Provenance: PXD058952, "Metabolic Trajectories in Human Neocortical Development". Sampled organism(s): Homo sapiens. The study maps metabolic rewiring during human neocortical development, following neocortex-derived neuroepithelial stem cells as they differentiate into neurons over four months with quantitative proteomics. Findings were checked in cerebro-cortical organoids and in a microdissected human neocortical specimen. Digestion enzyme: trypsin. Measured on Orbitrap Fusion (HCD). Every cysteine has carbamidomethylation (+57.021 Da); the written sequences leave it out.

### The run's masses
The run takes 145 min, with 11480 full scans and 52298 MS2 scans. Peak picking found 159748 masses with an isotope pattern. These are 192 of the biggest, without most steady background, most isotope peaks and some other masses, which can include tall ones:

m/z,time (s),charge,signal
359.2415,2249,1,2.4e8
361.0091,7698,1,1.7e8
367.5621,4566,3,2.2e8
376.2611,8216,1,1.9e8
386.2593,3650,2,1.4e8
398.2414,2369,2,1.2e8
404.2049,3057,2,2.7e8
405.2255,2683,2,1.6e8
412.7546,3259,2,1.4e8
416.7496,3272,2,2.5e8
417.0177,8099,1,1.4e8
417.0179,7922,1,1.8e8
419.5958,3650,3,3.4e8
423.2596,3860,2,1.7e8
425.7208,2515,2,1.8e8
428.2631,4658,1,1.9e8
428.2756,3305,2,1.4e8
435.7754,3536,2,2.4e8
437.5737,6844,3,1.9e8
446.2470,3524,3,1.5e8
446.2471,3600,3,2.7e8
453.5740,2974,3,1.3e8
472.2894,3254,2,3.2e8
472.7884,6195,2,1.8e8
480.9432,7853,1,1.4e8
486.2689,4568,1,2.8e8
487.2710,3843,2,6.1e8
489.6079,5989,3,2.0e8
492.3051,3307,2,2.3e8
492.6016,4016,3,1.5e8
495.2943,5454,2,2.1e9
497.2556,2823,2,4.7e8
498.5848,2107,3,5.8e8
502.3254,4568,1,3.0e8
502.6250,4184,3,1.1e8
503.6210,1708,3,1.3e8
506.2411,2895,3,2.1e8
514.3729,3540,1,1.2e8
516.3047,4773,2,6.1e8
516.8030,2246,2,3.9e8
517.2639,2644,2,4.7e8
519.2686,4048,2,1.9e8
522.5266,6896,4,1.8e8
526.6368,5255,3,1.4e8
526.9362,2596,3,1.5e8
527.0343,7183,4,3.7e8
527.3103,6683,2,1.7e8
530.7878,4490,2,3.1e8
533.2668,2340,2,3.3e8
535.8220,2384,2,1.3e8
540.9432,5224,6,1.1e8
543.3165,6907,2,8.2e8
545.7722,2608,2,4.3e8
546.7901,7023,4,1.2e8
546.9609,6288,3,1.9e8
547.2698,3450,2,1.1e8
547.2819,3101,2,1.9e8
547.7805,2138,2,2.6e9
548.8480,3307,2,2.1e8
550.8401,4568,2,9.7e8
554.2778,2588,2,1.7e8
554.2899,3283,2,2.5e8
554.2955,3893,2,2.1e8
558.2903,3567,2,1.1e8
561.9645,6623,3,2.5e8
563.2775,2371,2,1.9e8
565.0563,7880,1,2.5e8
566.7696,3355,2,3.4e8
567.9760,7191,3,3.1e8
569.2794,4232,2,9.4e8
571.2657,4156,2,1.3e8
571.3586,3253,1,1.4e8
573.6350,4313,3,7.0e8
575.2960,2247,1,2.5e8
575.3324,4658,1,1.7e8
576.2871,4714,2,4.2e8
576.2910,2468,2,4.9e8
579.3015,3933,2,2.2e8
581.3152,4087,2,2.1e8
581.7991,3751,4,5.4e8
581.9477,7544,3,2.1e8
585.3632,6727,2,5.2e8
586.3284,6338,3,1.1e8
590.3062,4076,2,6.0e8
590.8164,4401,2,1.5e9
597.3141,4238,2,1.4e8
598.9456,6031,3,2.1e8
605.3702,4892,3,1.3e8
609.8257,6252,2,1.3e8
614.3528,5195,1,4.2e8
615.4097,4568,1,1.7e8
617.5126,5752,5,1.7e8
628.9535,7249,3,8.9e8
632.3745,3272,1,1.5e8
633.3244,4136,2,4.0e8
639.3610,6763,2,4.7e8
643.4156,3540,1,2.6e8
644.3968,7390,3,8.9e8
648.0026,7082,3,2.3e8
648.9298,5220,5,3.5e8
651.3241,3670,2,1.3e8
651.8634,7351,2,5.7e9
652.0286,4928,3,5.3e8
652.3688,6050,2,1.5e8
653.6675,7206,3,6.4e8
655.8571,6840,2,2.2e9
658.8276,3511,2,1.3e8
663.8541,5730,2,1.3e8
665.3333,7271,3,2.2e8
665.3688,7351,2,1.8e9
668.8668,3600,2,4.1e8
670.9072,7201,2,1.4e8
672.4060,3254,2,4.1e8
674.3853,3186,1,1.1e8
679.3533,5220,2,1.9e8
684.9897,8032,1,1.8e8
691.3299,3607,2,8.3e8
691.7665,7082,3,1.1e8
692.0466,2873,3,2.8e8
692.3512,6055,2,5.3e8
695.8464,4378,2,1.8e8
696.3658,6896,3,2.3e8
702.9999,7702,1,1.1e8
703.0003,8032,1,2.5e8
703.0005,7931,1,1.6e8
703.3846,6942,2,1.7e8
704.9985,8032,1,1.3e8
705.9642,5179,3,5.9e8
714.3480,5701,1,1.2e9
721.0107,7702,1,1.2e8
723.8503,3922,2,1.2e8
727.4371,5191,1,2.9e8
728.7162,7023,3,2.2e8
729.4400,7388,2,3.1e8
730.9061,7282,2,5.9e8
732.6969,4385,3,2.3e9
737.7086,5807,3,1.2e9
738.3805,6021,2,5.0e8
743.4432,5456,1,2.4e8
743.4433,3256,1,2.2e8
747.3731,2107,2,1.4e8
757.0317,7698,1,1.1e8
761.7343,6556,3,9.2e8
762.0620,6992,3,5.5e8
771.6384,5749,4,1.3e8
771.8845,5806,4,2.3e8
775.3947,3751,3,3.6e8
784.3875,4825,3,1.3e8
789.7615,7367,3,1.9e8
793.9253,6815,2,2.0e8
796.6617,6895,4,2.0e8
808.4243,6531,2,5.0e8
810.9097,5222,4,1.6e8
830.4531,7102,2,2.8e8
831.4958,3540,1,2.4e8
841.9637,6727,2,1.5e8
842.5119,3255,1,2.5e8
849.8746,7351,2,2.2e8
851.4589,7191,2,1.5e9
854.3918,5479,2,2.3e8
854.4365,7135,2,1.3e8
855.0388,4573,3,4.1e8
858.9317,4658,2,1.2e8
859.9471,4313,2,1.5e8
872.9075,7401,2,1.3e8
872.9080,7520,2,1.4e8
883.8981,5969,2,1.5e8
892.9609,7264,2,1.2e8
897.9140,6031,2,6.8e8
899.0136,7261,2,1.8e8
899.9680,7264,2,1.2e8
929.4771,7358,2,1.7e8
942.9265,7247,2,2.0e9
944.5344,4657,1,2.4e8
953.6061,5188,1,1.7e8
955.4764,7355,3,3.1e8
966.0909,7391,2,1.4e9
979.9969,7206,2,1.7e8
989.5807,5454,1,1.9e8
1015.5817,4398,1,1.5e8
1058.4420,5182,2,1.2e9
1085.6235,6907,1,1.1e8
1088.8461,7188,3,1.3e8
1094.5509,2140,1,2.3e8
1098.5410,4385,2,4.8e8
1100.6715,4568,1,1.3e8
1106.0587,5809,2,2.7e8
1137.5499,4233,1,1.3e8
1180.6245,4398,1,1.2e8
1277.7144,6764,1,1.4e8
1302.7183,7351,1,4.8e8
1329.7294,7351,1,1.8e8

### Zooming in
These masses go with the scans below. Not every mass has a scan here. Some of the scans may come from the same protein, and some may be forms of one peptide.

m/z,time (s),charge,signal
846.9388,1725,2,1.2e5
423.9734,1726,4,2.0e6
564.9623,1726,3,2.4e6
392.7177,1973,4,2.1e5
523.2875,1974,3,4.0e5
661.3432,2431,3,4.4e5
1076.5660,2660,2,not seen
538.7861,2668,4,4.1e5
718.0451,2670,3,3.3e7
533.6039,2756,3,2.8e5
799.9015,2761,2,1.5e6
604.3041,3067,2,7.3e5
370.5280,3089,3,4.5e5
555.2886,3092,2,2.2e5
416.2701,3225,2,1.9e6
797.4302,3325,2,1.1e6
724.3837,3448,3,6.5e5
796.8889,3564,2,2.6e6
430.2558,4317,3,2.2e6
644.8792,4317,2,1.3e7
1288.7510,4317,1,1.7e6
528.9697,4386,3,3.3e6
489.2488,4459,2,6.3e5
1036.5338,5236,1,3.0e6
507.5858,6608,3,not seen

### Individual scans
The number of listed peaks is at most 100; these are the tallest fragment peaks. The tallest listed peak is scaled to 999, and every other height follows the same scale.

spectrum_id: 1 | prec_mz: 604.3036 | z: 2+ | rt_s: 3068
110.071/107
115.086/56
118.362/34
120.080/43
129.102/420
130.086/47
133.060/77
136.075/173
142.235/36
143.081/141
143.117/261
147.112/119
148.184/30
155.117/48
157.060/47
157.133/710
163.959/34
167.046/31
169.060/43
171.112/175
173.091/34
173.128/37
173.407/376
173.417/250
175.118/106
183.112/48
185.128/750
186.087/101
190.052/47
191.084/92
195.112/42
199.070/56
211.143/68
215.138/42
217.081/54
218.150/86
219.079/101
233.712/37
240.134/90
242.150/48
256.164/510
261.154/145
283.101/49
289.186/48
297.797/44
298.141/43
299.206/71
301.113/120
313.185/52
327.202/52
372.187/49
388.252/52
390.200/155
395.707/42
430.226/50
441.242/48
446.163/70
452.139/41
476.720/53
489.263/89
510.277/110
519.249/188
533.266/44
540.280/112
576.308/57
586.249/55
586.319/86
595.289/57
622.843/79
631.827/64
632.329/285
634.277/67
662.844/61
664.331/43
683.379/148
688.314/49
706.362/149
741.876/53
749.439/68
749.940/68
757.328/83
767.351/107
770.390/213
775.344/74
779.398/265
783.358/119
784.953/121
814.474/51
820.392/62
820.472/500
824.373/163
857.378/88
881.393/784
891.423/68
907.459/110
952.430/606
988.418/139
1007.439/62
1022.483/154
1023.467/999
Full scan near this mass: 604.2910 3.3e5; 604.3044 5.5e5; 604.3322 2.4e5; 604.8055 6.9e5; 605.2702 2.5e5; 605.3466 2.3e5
Putative peptide: ALAAGGYDVEKN (very high, 99%)
Peak identities:
- AA-CO internal, 115.086
- y1, 133.060
- immonium Y, 136.075
- AA internal, 143.081
- a2, 157.133
- b2, 185.128
- AGG internal, 186.087
- b3, 256.164
- y2, 261.154
- a4, 299.206
- LAAG internal, 313.185
- b4, 327.202
- y3-H2O, 372.187
- y3, 390.200
- b6, 441.242
- y9++, 476.720
- y4, 489.263
- precursor-H2O++, 595.289
- y6, 767.351
- y7, 824.373
- y8, 881.393
- y9, 952.430
- y10, 1023.467

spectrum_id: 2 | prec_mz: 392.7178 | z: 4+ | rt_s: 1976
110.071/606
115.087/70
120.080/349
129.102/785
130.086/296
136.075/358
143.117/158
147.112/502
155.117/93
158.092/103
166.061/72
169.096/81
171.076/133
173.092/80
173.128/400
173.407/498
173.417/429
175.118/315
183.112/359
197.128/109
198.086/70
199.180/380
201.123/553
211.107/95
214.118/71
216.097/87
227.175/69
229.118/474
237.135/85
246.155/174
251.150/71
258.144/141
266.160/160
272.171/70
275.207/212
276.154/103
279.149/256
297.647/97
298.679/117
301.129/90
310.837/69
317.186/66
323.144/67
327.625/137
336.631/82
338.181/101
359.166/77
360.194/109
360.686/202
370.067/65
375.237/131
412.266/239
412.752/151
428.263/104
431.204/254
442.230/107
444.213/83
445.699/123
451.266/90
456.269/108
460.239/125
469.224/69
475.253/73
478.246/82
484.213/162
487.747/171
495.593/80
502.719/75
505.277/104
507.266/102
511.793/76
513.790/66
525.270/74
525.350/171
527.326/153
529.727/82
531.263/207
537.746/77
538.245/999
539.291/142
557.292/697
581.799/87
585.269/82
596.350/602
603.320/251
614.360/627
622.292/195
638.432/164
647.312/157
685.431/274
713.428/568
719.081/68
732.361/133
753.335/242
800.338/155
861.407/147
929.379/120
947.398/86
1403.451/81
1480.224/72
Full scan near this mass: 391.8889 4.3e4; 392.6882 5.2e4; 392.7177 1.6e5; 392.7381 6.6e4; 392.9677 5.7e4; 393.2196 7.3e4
Putative peptide: VEVNTNSGEIIHKK (very high, 99%)
Peak identities:
- immonium H, 110.071
- y1-H2O, 129.102
- y1-NH3, 130.086
- y1, 147.112
- a2, 201.123
- b2-H2O, 211.107
- b2, 229.118
- y2, 275.207
- y6-H2O++, 375.237
- y3, 412.266
- y7++, 412.752
- b4, 442.230
- y8++, 456.269
- b5-H2O, 525.270
- y4, 525.350
- y5, 638.432

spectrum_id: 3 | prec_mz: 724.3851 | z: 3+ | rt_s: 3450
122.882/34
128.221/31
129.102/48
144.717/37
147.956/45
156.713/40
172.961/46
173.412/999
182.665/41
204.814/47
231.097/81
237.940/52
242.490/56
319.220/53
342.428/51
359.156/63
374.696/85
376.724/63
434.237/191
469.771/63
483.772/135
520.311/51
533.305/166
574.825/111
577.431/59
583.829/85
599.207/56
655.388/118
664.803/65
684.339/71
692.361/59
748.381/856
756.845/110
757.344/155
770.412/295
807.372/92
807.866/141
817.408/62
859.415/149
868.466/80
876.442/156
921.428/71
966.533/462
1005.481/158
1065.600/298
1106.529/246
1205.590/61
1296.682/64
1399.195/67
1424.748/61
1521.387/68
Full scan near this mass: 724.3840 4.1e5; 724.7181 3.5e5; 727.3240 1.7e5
Putative peptide: SNRVVVDPVVTEQPSTSSAAK (high, 90%)
Peak identities:
- y1-H2O, 129.102
- TE internal, 231.097
- TEQ internal, 359.156
- y8++, 374.696
- b8++, 434.237
- b9++, 483.772
- b10++, 533.305
- b11-H2O++, 574.825
- b11++, 583.829
- b6, 655.388
- y14-H2O++, 692.361
- y8, 748.381
- b7, 770.412
- y9-NH3, 859.415
- y9, 876.442
- b9, 966.533
- y10, 1005.481
- b10, 1065.600
- y11, 1106.529
- y12, 1205.590

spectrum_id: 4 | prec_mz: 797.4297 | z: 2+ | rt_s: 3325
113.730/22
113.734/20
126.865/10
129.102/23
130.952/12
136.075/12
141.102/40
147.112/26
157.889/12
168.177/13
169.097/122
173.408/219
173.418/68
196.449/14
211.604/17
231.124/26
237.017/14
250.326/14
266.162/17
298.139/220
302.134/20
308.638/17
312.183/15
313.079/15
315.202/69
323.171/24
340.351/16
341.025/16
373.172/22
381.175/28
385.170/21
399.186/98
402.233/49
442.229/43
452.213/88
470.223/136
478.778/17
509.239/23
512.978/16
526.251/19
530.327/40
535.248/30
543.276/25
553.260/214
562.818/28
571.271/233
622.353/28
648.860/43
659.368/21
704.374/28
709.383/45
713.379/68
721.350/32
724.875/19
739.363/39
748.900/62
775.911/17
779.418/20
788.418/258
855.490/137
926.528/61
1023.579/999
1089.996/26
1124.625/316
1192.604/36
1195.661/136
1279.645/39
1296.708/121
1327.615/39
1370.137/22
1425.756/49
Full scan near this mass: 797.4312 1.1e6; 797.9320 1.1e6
Putative peptide: PAETATPAPVEKSPAK (very high, 99%)
Peak identities:
- y1-H2O, 129.102
- a2, 141.102
- y1, 147.112
- b2, 169.097
- b3, 298.139
- AET internal, 302.134
- y3, 315.202
- AETA internal, 373.172
- b4-H2O, 381.175
- b4, 399.186
- y4, 402.233
- a5, 442.229
- b5-H2O, 452.213
- b5, 470.223
- y5, 530.327
- a6, 543.276
- b6-H2O, 553.260
- y11++, 562.818
- b6, 571.271
- PAPVEK internal, 622.353
- y13++, 648.860
- y6, 659.368
- y14-H2O++, 704.374
- y14++, 713.379
- b8-H2O, 721.350
- b8, 739.363
- y15++, 748.900
- precursor-H2O++, 788.418
- y8, 855.490
- y9, 926.528
- y10, 1023.579
- y11, 1124.625
- y12, 1195.661
- b13, 1279.645
- y13, 1296.708
- y14, 1425.756

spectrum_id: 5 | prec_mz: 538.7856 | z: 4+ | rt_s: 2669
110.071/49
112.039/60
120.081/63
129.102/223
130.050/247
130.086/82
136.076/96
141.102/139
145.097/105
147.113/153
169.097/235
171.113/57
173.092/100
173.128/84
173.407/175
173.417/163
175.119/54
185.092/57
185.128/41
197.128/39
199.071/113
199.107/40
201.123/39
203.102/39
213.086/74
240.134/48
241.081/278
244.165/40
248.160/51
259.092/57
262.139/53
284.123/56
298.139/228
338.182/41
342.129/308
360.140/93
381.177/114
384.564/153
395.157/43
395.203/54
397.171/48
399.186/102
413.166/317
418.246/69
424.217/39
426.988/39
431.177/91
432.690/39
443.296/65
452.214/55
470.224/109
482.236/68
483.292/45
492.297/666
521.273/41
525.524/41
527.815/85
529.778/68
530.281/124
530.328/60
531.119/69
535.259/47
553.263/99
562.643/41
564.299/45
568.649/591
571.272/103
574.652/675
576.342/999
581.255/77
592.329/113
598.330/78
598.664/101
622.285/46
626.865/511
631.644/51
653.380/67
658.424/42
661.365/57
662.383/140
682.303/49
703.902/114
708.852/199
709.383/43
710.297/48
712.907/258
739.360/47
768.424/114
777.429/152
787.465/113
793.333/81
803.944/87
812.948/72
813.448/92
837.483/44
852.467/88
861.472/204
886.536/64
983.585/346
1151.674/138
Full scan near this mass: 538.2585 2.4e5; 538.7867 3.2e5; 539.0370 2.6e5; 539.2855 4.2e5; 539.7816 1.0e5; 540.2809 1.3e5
Putative peptide: [Acetyl]-SETAPAETATPAPVEKSPAKK (very high, 99%)
Peak identities:
- y1-H2O, 129.102
- b1, 130.050
- y1-NH3, 130.086
- AP-CO internal, 141.102
- TA-CO internal, 145.097
- y1, 147.113
- AP internal, 169.097
- TP-CO internal, 171.113
- TA internal, 173.092
- SP internal, 185.092
- PV internal, 197.128
- TP internal, 199.107
- APA internal, 240.134
- b2-H2O, 241.081
- b2, 259.092
- PAE internal, 298.139
- b3-H2O, 342.129
- b3, 360.140
- y11+++, 384.564
- ETAP internal, 399.186
- b4-H2O, 413.166
- y12+++, 418.246
- b4, 431.177
- y4, 443.296
- PAETA internal, 470.224
- y9-H2O++, 483.292
- y9++, 492.297
- y10++, 527.815
- y5, 530.328
- PAETAT internal, 571.272
- y17+++, 574.652
- y11++, 576.342
- b6-H2O, 581.255
- y18+++, 598.330
- y18+++ isotope, 598.664
- y12++, 626.865
- y13-H2O++, 653.380
- y6, 658.424
- y13++, 662.383
- y14-H2O++, 703.902
- b7-H2O, 710.297
- y14++, 712.907
- y15-H2O++, 768.424
- y15++, 777.429
- y7, 787.465
- y16-H2O++, 803.944
- y16++, 812.948
- y16++ isotope, 813.448
- y17-H2O++, 852.467
- y17++, 861.472
- y8, 886.536
- y9, 983.585
- y11, 1151.674

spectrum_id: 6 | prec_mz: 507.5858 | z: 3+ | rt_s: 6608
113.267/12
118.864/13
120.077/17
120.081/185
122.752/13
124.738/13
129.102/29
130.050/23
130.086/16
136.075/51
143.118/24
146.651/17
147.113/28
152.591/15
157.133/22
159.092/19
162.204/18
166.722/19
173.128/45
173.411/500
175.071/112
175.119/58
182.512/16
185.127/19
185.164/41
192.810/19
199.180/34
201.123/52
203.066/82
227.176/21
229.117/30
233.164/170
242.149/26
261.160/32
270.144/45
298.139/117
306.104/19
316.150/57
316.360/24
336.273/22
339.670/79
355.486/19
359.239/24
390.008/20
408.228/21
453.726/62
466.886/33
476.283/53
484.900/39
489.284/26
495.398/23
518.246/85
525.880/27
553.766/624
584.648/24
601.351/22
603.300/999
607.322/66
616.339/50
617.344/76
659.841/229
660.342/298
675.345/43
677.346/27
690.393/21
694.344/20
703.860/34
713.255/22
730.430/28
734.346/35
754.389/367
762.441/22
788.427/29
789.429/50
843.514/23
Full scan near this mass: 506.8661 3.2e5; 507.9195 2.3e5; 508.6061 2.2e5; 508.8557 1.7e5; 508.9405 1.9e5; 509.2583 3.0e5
Putative peptide: DSIVAELDREMSR (very high, 99%)
Peak identities:
- SI-CO internal, 173.128
- a2, 175.071
- y1, 175.119
- SI internal, 201.123
- b2, 203.066
- LD internal, 229.117
- b3-H2O, 298.139
- b3, 316.150
- y5++, 339.670
- y7++, 453.726
- y8++, 518.246
- y9++, 553.766
- y10++, 603.300
- y11++, 659.841
- y11++ isotope, 660.342

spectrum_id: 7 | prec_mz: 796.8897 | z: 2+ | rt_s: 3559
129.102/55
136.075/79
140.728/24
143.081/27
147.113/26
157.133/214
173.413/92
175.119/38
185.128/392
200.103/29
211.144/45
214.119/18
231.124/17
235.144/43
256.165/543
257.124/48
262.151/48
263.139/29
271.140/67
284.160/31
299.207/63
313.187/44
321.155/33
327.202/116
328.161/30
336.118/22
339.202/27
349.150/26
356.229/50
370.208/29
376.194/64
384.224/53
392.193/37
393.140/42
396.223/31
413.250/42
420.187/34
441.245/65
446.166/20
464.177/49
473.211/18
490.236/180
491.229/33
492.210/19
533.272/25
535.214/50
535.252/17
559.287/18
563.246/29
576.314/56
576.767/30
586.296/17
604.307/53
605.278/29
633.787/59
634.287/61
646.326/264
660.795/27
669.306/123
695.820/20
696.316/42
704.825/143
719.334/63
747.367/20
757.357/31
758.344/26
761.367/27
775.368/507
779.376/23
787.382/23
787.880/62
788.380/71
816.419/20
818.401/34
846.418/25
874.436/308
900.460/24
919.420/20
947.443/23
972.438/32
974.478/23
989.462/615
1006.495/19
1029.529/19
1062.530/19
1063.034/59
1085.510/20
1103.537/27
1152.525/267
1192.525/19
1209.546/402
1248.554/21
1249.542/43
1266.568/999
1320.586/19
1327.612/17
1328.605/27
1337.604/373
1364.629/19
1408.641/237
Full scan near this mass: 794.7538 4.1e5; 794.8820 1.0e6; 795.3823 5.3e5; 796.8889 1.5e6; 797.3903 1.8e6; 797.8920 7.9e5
Compared with scan 1, the neutral mass is about 385.17 Da heavier. The peaks in common include that scan's b2, b3, b4 and b6. Shifted by that mass: that scan's y2 to 646.326 (y5 here), y3 to 775.368 (y6 here), y4 to 874.436 (y7 here), y6 to 1152.525 (y9 here), y7 to 1209.546 (y10 here).
Putative peptide: ALAAGGYDVEK[Formyl]NNSR (high, 90%)
Peak identities:
- immonium Y, 136.075
- AA internal, 143.081
- a2, 157.133
- y1, 175.119
- b2, 185.128
- AAG internal, 200.103
- b3, 256.165
- AAGG internal, 257.124
- y2, 262.151
- K[Formyl]N internal, 271.140
- a4, 299.207
- LAAG internal, 313.187
- b4, 327.202
- GYD internal, 336.118
- AGGY internal, 349.150
- a5, 356.229
- y3, 376.194
- b5, 384.224
- GGYD internal, 393.140
- a6, 413.250
- b6, 441.245
- y4-NH3, 473.211
- y4, 490.236
- a7, 576.314
- y9++, 576.767
- b7-H2O, 586.296
- b7, 604.307
- y10++, 605.278
- y11++, 633.787
- y11++ isotope, 634.287
- y5, 646.326
- y12-NH3++, 660.795
- y12++, 669.306
- y13-H2O++, 695.820
- y13-NH3++, 696.316
- y13++, 704.825
- b8, 719.334
- y6-H2O, 757.357
- y6-NH3, 758.344
- y14++, 761.367
- y6, 775.368
- precursor-H2O++, 787.880
- precursor-H2O++ isotope, 788.380
- b9, 818.401
- y7, 874.436
- b10, 947.443
- y8-NH3, 972.438
- y8, 989.462
- b11, 1103.537
- y9, 1152.525
- y10-NH3, 1192.525
- y10, 1209.546
- y11-H2O, 1248.554
- y11-NH3, 1249.542
- y11, 1266.568
- y12-NH3, 1320.586
- y12, 1337.604
- y13, 1408.641

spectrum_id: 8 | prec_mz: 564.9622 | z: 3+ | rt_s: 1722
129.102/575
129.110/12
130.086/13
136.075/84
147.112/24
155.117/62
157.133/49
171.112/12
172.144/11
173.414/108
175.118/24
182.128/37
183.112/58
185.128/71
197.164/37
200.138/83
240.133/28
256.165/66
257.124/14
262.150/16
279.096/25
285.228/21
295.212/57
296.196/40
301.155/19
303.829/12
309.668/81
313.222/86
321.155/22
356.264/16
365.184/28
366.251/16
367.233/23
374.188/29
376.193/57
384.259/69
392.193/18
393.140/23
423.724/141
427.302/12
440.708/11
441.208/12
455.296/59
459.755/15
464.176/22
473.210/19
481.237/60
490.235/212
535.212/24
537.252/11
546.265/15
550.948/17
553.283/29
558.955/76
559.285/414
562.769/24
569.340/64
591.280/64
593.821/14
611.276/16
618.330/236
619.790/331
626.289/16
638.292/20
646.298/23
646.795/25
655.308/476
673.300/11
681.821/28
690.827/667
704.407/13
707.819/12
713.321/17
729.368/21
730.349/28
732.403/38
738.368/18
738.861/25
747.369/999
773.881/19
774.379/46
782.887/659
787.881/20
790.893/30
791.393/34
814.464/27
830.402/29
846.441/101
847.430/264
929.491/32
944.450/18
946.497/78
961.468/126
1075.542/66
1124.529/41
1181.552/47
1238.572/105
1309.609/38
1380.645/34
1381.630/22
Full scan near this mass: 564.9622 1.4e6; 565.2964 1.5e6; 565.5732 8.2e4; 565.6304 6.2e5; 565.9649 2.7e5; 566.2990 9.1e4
Relative to scan 7, the neutral mass is about 100.10 Da heavier. The peaks in common include that scan's y1, y2, y3 and y4.
Putative peptide: KALAAGGYDVEKNNSR (very high, 99%)
Peak identities:
- immonium Y, 136.075
- AL-CO internal, 157.133
- a2, 172.144
- y1, 175.118
- b2-H2O, 182.128
- b2-NH3, 183.112
- AL internal, 185.128
- b2, 200.138
- ALA internal, 256.165
- AAGG internal, 257.124
- y2, 262.150
- YD internal, 279.096
- a3, 285.228
- b3-H2O, 295.212
- b3-NH3, 296.196
- y5-NH3++, 301.155
- y5++, 309.668
- b3, 313.222
- a4, 356.264
- y6-H2O++, 365.184
- b4-H2O, 366.251
- b4-NH3, 367.233
- y6++, 374.188
- y3, 376.193
- b4, 384.259
- GGYD internal, 393.140
- y7++, 423.724
- a5, 427.302
- b5, 455.296
- y4-NH3, 473.210
- y8++, 481.237
- y4, 490.235
- precursor-H2O+++, 558.955
- precursor-NH3+++, 559.285
- y9++, 562.769
- b7, 569.340
- y10++, 591.280
- y11-NH3++, 611.276
- y5, 618.330
- y11++, 619.790
- y12-H2O++, 646.298
- y12-NH3++, 646.795
- y12++, 655.308
- y13-H2O++, 681.821
- y13++, 690.827
- a8, 704.407
- y6-H2O, 729.368
- y6-NH3, 730.349
- b8, 732.403
- y14-H2O++, 738.368
- y14-NH3++, 738.861
- y6, 747.369
- y15-H2O++, 773.881
- y15-NH3++, 774.379
- y15++, 782.887
- b9-NH3, 830.402
- y7, 846.441
- b9, 847.430
- b10, 946.497
- y8, 961.468
- b11, 1075.542
- y9, 1124.529
- y10, 1181.552
- y11, 1238.572
- y12, 1309.609
- y13, 1380.645

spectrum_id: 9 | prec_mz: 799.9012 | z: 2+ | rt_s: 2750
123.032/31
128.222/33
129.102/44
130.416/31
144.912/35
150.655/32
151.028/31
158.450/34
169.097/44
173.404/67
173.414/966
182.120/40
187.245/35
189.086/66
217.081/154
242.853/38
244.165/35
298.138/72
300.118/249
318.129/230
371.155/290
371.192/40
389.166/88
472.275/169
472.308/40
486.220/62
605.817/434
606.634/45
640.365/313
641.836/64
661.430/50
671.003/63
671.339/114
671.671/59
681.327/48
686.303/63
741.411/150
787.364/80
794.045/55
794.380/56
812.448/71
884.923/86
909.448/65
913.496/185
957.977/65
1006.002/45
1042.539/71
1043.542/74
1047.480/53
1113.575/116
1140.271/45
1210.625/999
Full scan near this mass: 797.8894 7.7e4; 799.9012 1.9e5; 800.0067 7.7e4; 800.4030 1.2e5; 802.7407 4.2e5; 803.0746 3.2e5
Putative peptide: SETAPAETATPAPVEK (very high, 99%)
Peak identities:
- y1-H2O, 129.102
- AP internal, 169.097
- a2, 189.086
- b2, 217.081
- PAE internal, 298.138
- b3-H2O, 300.118
- b3, 318.129
- b4-H2O, 371.155
- TATP internal, 371.192
- b4, 389.166
- y4, 472.275
- b5, 486.220
- y12++, 605.817
- y6, 640.365
- b7, 686.303
- y7, 741.411
- y8, 812.448
- y9, 913.496
- y10, 1042.539
- y10 isotope, 1043.542
- y11, 1113.575
- y12, 1210.625

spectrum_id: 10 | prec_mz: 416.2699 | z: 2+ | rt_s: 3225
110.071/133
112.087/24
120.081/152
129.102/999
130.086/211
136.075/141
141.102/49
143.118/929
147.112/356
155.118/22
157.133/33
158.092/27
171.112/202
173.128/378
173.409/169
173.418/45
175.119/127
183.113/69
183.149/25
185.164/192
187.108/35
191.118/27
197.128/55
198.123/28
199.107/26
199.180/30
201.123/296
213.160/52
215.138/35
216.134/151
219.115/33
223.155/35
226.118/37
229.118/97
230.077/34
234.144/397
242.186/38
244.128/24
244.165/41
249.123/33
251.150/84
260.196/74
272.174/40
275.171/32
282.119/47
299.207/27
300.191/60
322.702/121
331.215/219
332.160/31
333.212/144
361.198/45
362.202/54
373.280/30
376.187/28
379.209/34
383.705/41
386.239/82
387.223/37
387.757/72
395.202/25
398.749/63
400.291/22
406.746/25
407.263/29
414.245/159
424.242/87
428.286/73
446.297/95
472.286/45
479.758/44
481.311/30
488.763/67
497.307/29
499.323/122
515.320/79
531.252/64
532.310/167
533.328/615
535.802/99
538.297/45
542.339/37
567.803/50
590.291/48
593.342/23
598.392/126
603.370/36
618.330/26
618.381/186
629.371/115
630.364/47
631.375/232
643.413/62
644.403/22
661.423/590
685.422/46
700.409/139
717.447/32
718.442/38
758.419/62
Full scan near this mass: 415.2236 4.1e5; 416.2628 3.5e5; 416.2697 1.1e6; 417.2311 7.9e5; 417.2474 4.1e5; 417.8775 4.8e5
Putative peptide: GLKSLVSK (low, 50%) / GIKSLVSK (low, 50%)
Peak identities (first sequence):
- y1-H2O, 129.102
- y1-NH3, 130.086
- a2, 143.118
- y1, 147.112
- b2, 171.112
- SL-CO internal, 173.128
- SL-H2O internal, 183.113
- LV-CO internal, 185.164
- VS internal, 187.108
- SL internal, 201.123
- LV internal, 213.160
- y4-NH3++, 215.138
- y2-H2O, 216.134
- y2, 234.144
- LK internal, 242.186
- b3, 299.207
- SLV internal, 300.191
- y6-NH3++, 322.702
- y6++, 331.215
- y3, 333.212
- b4, 386.239
- SLVS internal, 387.223
- y7++, 387.757
- precursor-H2O++, 407.263
- y4-H2O, 428.286
- y4, 446.297
- b5-H2O, 481.311
- b5, 499.323
- y5-H2O, 515.320
- y5, 533.328
- b6, 598.392
- y6-H2O, 643.413
- y6-NH3, 644.403
- y6, 661.423
- b7, 685.422

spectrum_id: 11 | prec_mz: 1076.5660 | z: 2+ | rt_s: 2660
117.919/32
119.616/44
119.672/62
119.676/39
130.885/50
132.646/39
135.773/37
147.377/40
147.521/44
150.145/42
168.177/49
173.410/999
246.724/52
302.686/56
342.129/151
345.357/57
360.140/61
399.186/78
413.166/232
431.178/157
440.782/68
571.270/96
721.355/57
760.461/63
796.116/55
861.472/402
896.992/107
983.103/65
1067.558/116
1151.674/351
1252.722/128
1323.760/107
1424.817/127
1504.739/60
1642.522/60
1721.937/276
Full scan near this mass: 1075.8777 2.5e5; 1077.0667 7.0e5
The same neutral mass as scan 5, at another charge and at about the same time. Recurring here: scan 5's b3, b4, y11 and y17++.
Putative peptide: [Acetyl]-SETAPAETATPAPVEKSPAKK (high, 90%)
Peak identities:
- b3-H2O, 342.129
- b3, 360.140
- ETAP internal, 399.186
- b4-H2O, 413.166
- b4, 431.178
- PAETAT internal, 571.270
- y17++, 861.472
- y18++, 896.992
- precursor-H2O++, 1067.558
- y11, 1151.674
- y12, 1252.722
- y13, 1323.760
- y14, 1424.817
- y17, 1721.937

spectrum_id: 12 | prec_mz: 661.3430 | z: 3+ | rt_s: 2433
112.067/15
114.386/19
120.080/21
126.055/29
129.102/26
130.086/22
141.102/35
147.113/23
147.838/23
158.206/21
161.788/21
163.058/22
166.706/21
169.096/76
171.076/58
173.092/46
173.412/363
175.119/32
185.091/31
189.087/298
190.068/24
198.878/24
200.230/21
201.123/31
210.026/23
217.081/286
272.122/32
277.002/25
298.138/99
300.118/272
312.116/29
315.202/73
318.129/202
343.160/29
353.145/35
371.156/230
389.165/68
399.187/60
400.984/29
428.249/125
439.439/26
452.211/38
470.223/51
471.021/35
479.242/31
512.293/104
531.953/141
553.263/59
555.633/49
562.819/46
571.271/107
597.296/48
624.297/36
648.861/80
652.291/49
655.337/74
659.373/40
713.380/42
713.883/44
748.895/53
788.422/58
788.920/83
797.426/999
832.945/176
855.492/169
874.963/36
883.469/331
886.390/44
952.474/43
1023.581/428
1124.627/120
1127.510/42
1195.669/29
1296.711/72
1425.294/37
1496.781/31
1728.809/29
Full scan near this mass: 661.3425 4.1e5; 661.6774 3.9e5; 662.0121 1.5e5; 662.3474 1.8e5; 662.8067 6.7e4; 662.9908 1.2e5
Against scan 9, this peptide measures about 383.22 Da heavier. The peaks in common include that scan's b2, b3 and b4. Shifted by that mass: that scan's y4 to 855.492 (y8 here), y6 to 1023.581 (y10 here), y7 to 1124.627 (y11 here), y8 to 1195.669 (y12 here), y9 to 1296.711 (y13 here).
Putative peptide: SETAPAETATPAPVEKSPAK (very high, 99%)
Peak identities:
- y1-H2O, 129.102
- y1-NH3, 130.086
- AP-CO internal, 141.102
- y1, 147.113
- AP internal, 169.096
- TA internal, 173.092
- SP internal, 185.091
- a2, 189.087
- y2-NH3, 201.123
- b2, 217.081
- PAE internal, 298.138
- b3-H2O, 300.118
- y3, 315.202
- b3, 318.129
- b4-H2O, 371.156
- b4, 389.165
- ETAP internal, 399.187
- y8++, 428.249
- PAETA internal, 470.223
- y10++, 512.293
- y17+++, 555.633
- y11++, 562.819
- PAETAT internal, 571.271
- y13++, 648.861
- precursor-H2O+++, 655.337
- y6, 659.373
- y14++, 713.380
- y14++ isotope, 713.883
- y15++, 748.895
- y16-H2O++, 788.422
- y16-NH3++, 788.920
- y16++, 797.426
- y17++, 832.945
- y8, 855.492
- y18-NH3++, 874.963
- y18++, 883.469
- y10, 1023.581
- y11, 1124.627
- b12, 1127.510
- y12, 1195.669
- y13, 1296.711
- y15, 1496.781

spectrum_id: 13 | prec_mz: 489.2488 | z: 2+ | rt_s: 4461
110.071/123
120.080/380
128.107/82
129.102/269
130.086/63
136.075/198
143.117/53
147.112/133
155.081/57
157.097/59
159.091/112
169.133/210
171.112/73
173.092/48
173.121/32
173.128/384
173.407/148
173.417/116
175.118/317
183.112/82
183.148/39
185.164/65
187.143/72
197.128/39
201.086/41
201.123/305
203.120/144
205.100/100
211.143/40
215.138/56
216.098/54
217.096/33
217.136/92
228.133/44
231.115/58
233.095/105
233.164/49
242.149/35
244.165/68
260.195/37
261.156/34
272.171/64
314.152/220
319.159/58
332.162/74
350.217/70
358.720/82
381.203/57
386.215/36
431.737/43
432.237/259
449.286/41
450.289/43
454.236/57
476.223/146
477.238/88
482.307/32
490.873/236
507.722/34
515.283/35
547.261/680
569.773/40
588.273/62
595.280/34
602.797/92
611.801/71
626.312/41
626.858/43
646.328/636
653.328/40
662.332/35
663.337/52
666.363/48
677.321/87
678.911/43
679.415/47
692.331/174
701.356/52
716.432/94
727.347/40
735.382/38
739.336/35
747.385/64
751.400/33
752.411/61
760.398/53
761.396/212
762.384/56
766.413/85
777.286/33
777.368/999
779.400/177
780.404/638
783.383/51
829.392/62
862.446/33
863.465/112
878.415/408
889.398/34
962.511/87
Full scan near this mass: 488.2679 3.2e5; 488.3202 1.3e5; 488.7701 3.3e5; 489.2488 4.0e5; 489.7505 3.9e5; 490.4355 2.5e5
Putative peptide: VTMVAWDR (very high, 99%)
Peak identities:
- immonium W, 159.091
- a2, 173.128
- y1, 175.118
- b2-H2O, 183.112
- b2, 201.123
- b3-H2O, 314.152
- b3, 332.162
- y3, 476.223
- y4, 547.261
- y5, 646.328
- y6, 777.368
- y7, 878.415
Probable second peptide in the scan: LGAEEMALATHHPSAFDR, 4+, precursor 488.99. Ions: b2 171.112, b3 242.149, y5 595.280, y6 692.331, y7 829.392

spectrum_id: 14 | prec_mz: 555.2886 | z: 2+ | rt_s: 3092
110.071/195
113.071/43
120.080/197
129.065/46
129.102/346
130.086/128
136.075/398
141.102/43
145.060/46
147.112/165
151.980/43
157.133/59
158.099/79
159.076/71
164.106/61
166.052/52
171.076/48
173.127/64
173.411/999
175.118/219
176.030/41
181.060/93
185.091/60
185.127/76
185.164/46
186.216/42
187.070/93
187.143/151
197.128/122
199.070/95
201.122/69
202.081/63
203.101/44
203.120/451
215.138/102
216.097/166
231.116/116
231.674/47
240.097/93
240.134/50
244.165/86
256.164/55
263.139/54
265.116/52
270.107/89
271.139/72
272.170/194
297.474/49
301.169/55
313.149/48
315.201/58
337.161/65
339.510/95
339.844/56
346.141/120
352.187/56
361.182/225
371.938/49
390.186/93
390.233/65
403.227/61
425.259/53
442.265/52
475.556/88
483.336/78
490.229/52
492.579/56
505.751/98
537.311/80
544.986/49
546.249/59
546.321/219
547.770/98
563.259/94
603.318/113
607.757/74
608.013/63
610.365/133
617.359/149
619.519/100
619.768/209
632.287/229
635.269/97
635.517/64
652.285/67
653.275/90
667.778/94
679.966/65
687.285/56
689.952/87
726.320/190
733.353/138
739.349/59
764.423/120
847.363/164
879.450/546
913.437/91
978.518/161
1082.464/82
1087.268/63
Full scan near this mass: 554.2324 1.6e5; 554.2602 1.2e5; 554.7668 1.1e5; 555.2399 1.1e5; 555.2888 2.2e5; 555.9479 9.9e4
Putative peptide: MVDFAGVKDK (very high, 99%)
Peak identities:
- immonium F, 120.080
- y1-H2O, 129.102
- y1-NH3, 130.086
- y1, 147.112
- a2, 203.120
- b2, 231.116
- b3, 346.141
- y3, 390.233
- y5, 546.321
- y6, 617.359
- y7, 764.423
- y8, 879.450
- y9, 978.518

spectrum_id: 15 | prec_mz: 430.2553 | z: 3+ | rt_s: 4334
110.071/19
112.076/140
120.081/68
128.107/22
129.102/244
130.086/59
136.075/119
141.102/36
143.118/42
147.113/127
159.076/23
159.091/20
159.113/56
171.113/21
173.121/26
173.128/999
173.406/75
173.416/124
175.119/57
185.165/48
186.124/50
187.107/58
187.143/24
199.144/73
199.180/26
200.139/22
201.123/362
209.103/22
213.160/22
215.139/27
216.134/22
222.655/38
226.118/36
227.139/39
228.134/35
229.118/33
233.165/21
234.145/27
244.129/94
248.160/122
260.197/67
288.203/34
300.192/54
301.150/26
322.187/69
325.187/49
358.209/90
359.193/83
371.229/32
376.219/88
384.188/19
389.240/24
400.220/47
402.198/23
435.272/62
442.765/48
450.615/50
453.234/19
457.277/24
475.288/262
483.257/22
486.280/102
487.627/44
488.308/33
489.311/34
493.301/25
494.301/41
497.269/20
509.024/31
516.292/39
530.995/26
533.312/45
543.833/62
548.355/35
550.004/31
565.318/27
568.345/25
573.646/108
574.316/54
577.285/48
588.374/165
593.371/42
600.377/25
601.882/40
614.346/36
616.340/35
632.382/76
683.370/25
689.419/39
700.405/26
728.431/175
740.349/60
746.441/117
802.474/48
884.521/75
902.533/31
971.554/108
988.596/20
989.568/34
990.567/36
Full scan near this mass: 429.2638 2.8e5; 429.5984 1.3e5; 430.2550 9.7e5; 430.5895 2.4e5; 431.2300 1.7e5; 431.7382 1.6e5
Putative peptide: SLVSK[Formyl]GTLVQTK (high, 90%)
Peak identities:
- y1-H2O, 129.102
- y1-NH3, 130.086
- y1, 147.113
- GT internal, 159.076
- VS-CO internal, 159.113
- a2, 173.128
- LV-CO internal, 185.165
- VS internal, 187.107
- TL-CO internal, 187.143
- VQ-CO internal, 200.139
- b2, 201.123
- LV internal, 213.160
- TL internal, 215.139
- SK[Formyl]-CO internal, 216.134
- SK[Formyl]-H2O internal, 226.118
- VQ internal, 228.134
- SK[Formyl] internal, 244.129
- y2, 248.160
- b3, 300.192
- SK[Formyl]G internal, 301.150
- y3-H2O, 358.209
- y3-NH3, 359.193
- GTLV internal, 371.229
- y3, 376.219
- VSK[Formyl]G internal, 400.220
- SK[Formyl]GT internal, 402.198
- y8-H2O++, 442.765
- y4-H2O, 457.277
- y4, 475.288
- y9-H2O++, 486.280
- y5, 588.374
- b7-H2O, 683.370
- y6, 689.419
- y7-H2O, 728.431
- y7, 746.441
- y8-H2O, 884.521
- y8, 902.533
- y9-H2O, 971.554
- y9, 989.568
- y9 isotope, 990.567

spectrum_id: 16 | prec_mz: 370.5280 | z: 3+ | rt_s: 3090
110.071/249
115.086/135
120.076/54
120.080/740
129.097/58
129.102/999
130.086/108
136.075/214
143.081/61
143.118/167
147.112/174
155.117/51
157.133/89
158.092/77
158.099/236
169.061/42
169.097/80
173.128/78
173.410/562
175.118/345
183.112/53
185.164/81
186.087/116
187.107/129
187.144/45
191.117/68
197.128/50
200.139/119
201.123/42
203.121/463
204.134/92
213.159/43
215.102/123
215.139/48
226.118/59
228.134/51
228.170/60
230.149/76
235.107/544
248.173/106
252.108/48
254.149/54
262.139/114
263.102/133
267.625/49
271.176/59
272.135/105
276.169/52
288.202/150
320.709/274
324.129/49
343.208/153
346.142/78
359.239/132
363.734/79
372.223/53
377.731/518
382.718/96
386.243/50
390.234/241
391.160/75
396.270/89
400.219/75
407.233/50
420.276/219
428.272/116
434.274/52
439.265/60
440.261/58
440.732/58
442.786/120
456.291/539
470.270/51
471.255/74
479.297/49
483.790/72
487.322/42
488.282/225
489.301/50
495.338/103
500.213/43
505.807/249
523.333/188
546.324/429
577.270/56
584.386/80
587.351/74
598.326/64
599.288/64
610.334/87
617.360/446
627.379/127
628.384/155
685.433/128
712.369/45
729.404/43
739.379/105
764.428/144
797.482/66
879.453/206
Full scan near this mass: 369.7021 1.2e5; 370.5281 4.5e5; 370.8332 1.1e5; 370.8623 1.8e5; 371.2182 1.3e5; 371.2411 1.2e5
The same neutral mass as scan 14, in a different charge state and at about the same time. Shared peaks include that scan's b3, y1, y3, y5, y6, y7 and y8.
Putative peptide: MVDFAGVKDK (very high, 99%)
Peak identities:
- immonium F, 120.080
- y1-H2O, 129.102
- y1-NH3, 130.086
- y1, 147.112
- y3-NH3++, 187.107
- a2, 203.121
- AGV internal, 228.134
- y2, 262.139
- b3, 346.142
- y3-H2O, 372.223
- y7++, 382.718
- y3, 390.234
- DFAG internal, 391.160
- GVKD internal, 400.219
- y4, 489.301
- y5, 546.324
- y6, 617.360
- y7, 764.428
- y8, 879.453

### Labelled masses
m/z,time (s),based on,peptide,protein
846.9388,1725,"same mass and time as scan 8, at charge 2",KALAAGGYDVEKNNSR,H1-5
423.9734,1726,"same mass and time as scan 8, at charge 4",KALAAGGYDVEKNNSR,H1-5
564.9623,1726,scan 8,KALAAGGYDVEKNNSR,H1-5
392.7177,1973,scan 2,VEVNTNSGEIIHKK,PHIP
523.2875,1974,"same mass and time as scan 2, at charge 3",VEVNTNSGEIIHKK,PHIP
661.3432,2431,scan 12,SETAPAETATPAPVEKSPAK,H1-5
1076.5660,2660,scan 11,[Acetyl]-SETAPAETATPAPVEKSPAKK,H1-5
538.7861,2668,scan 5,[Acetyl]-SETAPAETATPAPVEKSPAKK,H1-5
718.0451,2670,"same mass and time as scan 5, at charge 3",[Acetyl]-SETAPAETATPAPVEKSPAKK,H1-5
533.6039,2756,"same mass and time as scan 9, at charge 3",SETAPAETATPAPVEK,H1-5
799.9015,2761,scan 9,SETAPAETATPAPVEK,H1-5
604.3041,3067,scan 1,ALAAGGYDVEKN,H1-5
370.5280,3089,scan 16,MVDFAGVKDK,COMT
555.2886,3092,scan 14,MVDFAGVKDK,COMT
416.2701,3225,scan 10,GLKSLVSK (I or L uncertain),H1-5 (or a close relative)
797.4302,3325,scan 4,PAETATPAPVEKSPAK,H1-5
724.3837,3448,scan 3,SNRVVVDPVVTEQPSTSSAAK,PHIP
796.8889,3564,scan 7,ALAAGGYDVEK[Formyl]NNSR,H1-5
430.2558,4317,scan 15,SLVSK[Formyl]GTLVQTK,H1-5 (or a close relative)
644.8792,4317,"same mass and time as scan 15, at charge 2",SLVSK[Formyl]GTLVQTK,H1-5 (or a close relative)
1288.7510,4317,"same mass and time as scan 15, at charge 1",SLVSK[Formyl]GTLVQTK,H1-5 (or a close relative)
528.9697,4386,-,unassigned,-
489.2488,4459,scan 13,VTMVAWDR,PHIP (or a close relative)
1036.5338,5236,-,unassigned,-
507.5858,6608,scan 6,DSIVAELDREMSR,COPE

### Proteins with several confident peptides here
- Scans 1, 4, 5, 7, 8, 9, 10, 11, 12 and 15: 9 peptides of Histone H1.5 (H1-5, P16401). These scans cover residues 2-22, 67-82 and 86-100 of its 226 residues. 2 of the peptides could also come from a close relative.
- Scans 2, 3 and 13: 3 peptides of PH-interacting protein (PHIP, Q8WWQ0). These scans cover residues 427-434, 1508-1528 and 1645-1658 of its 1821 residues. 1 of the peptides could also come from a close relative.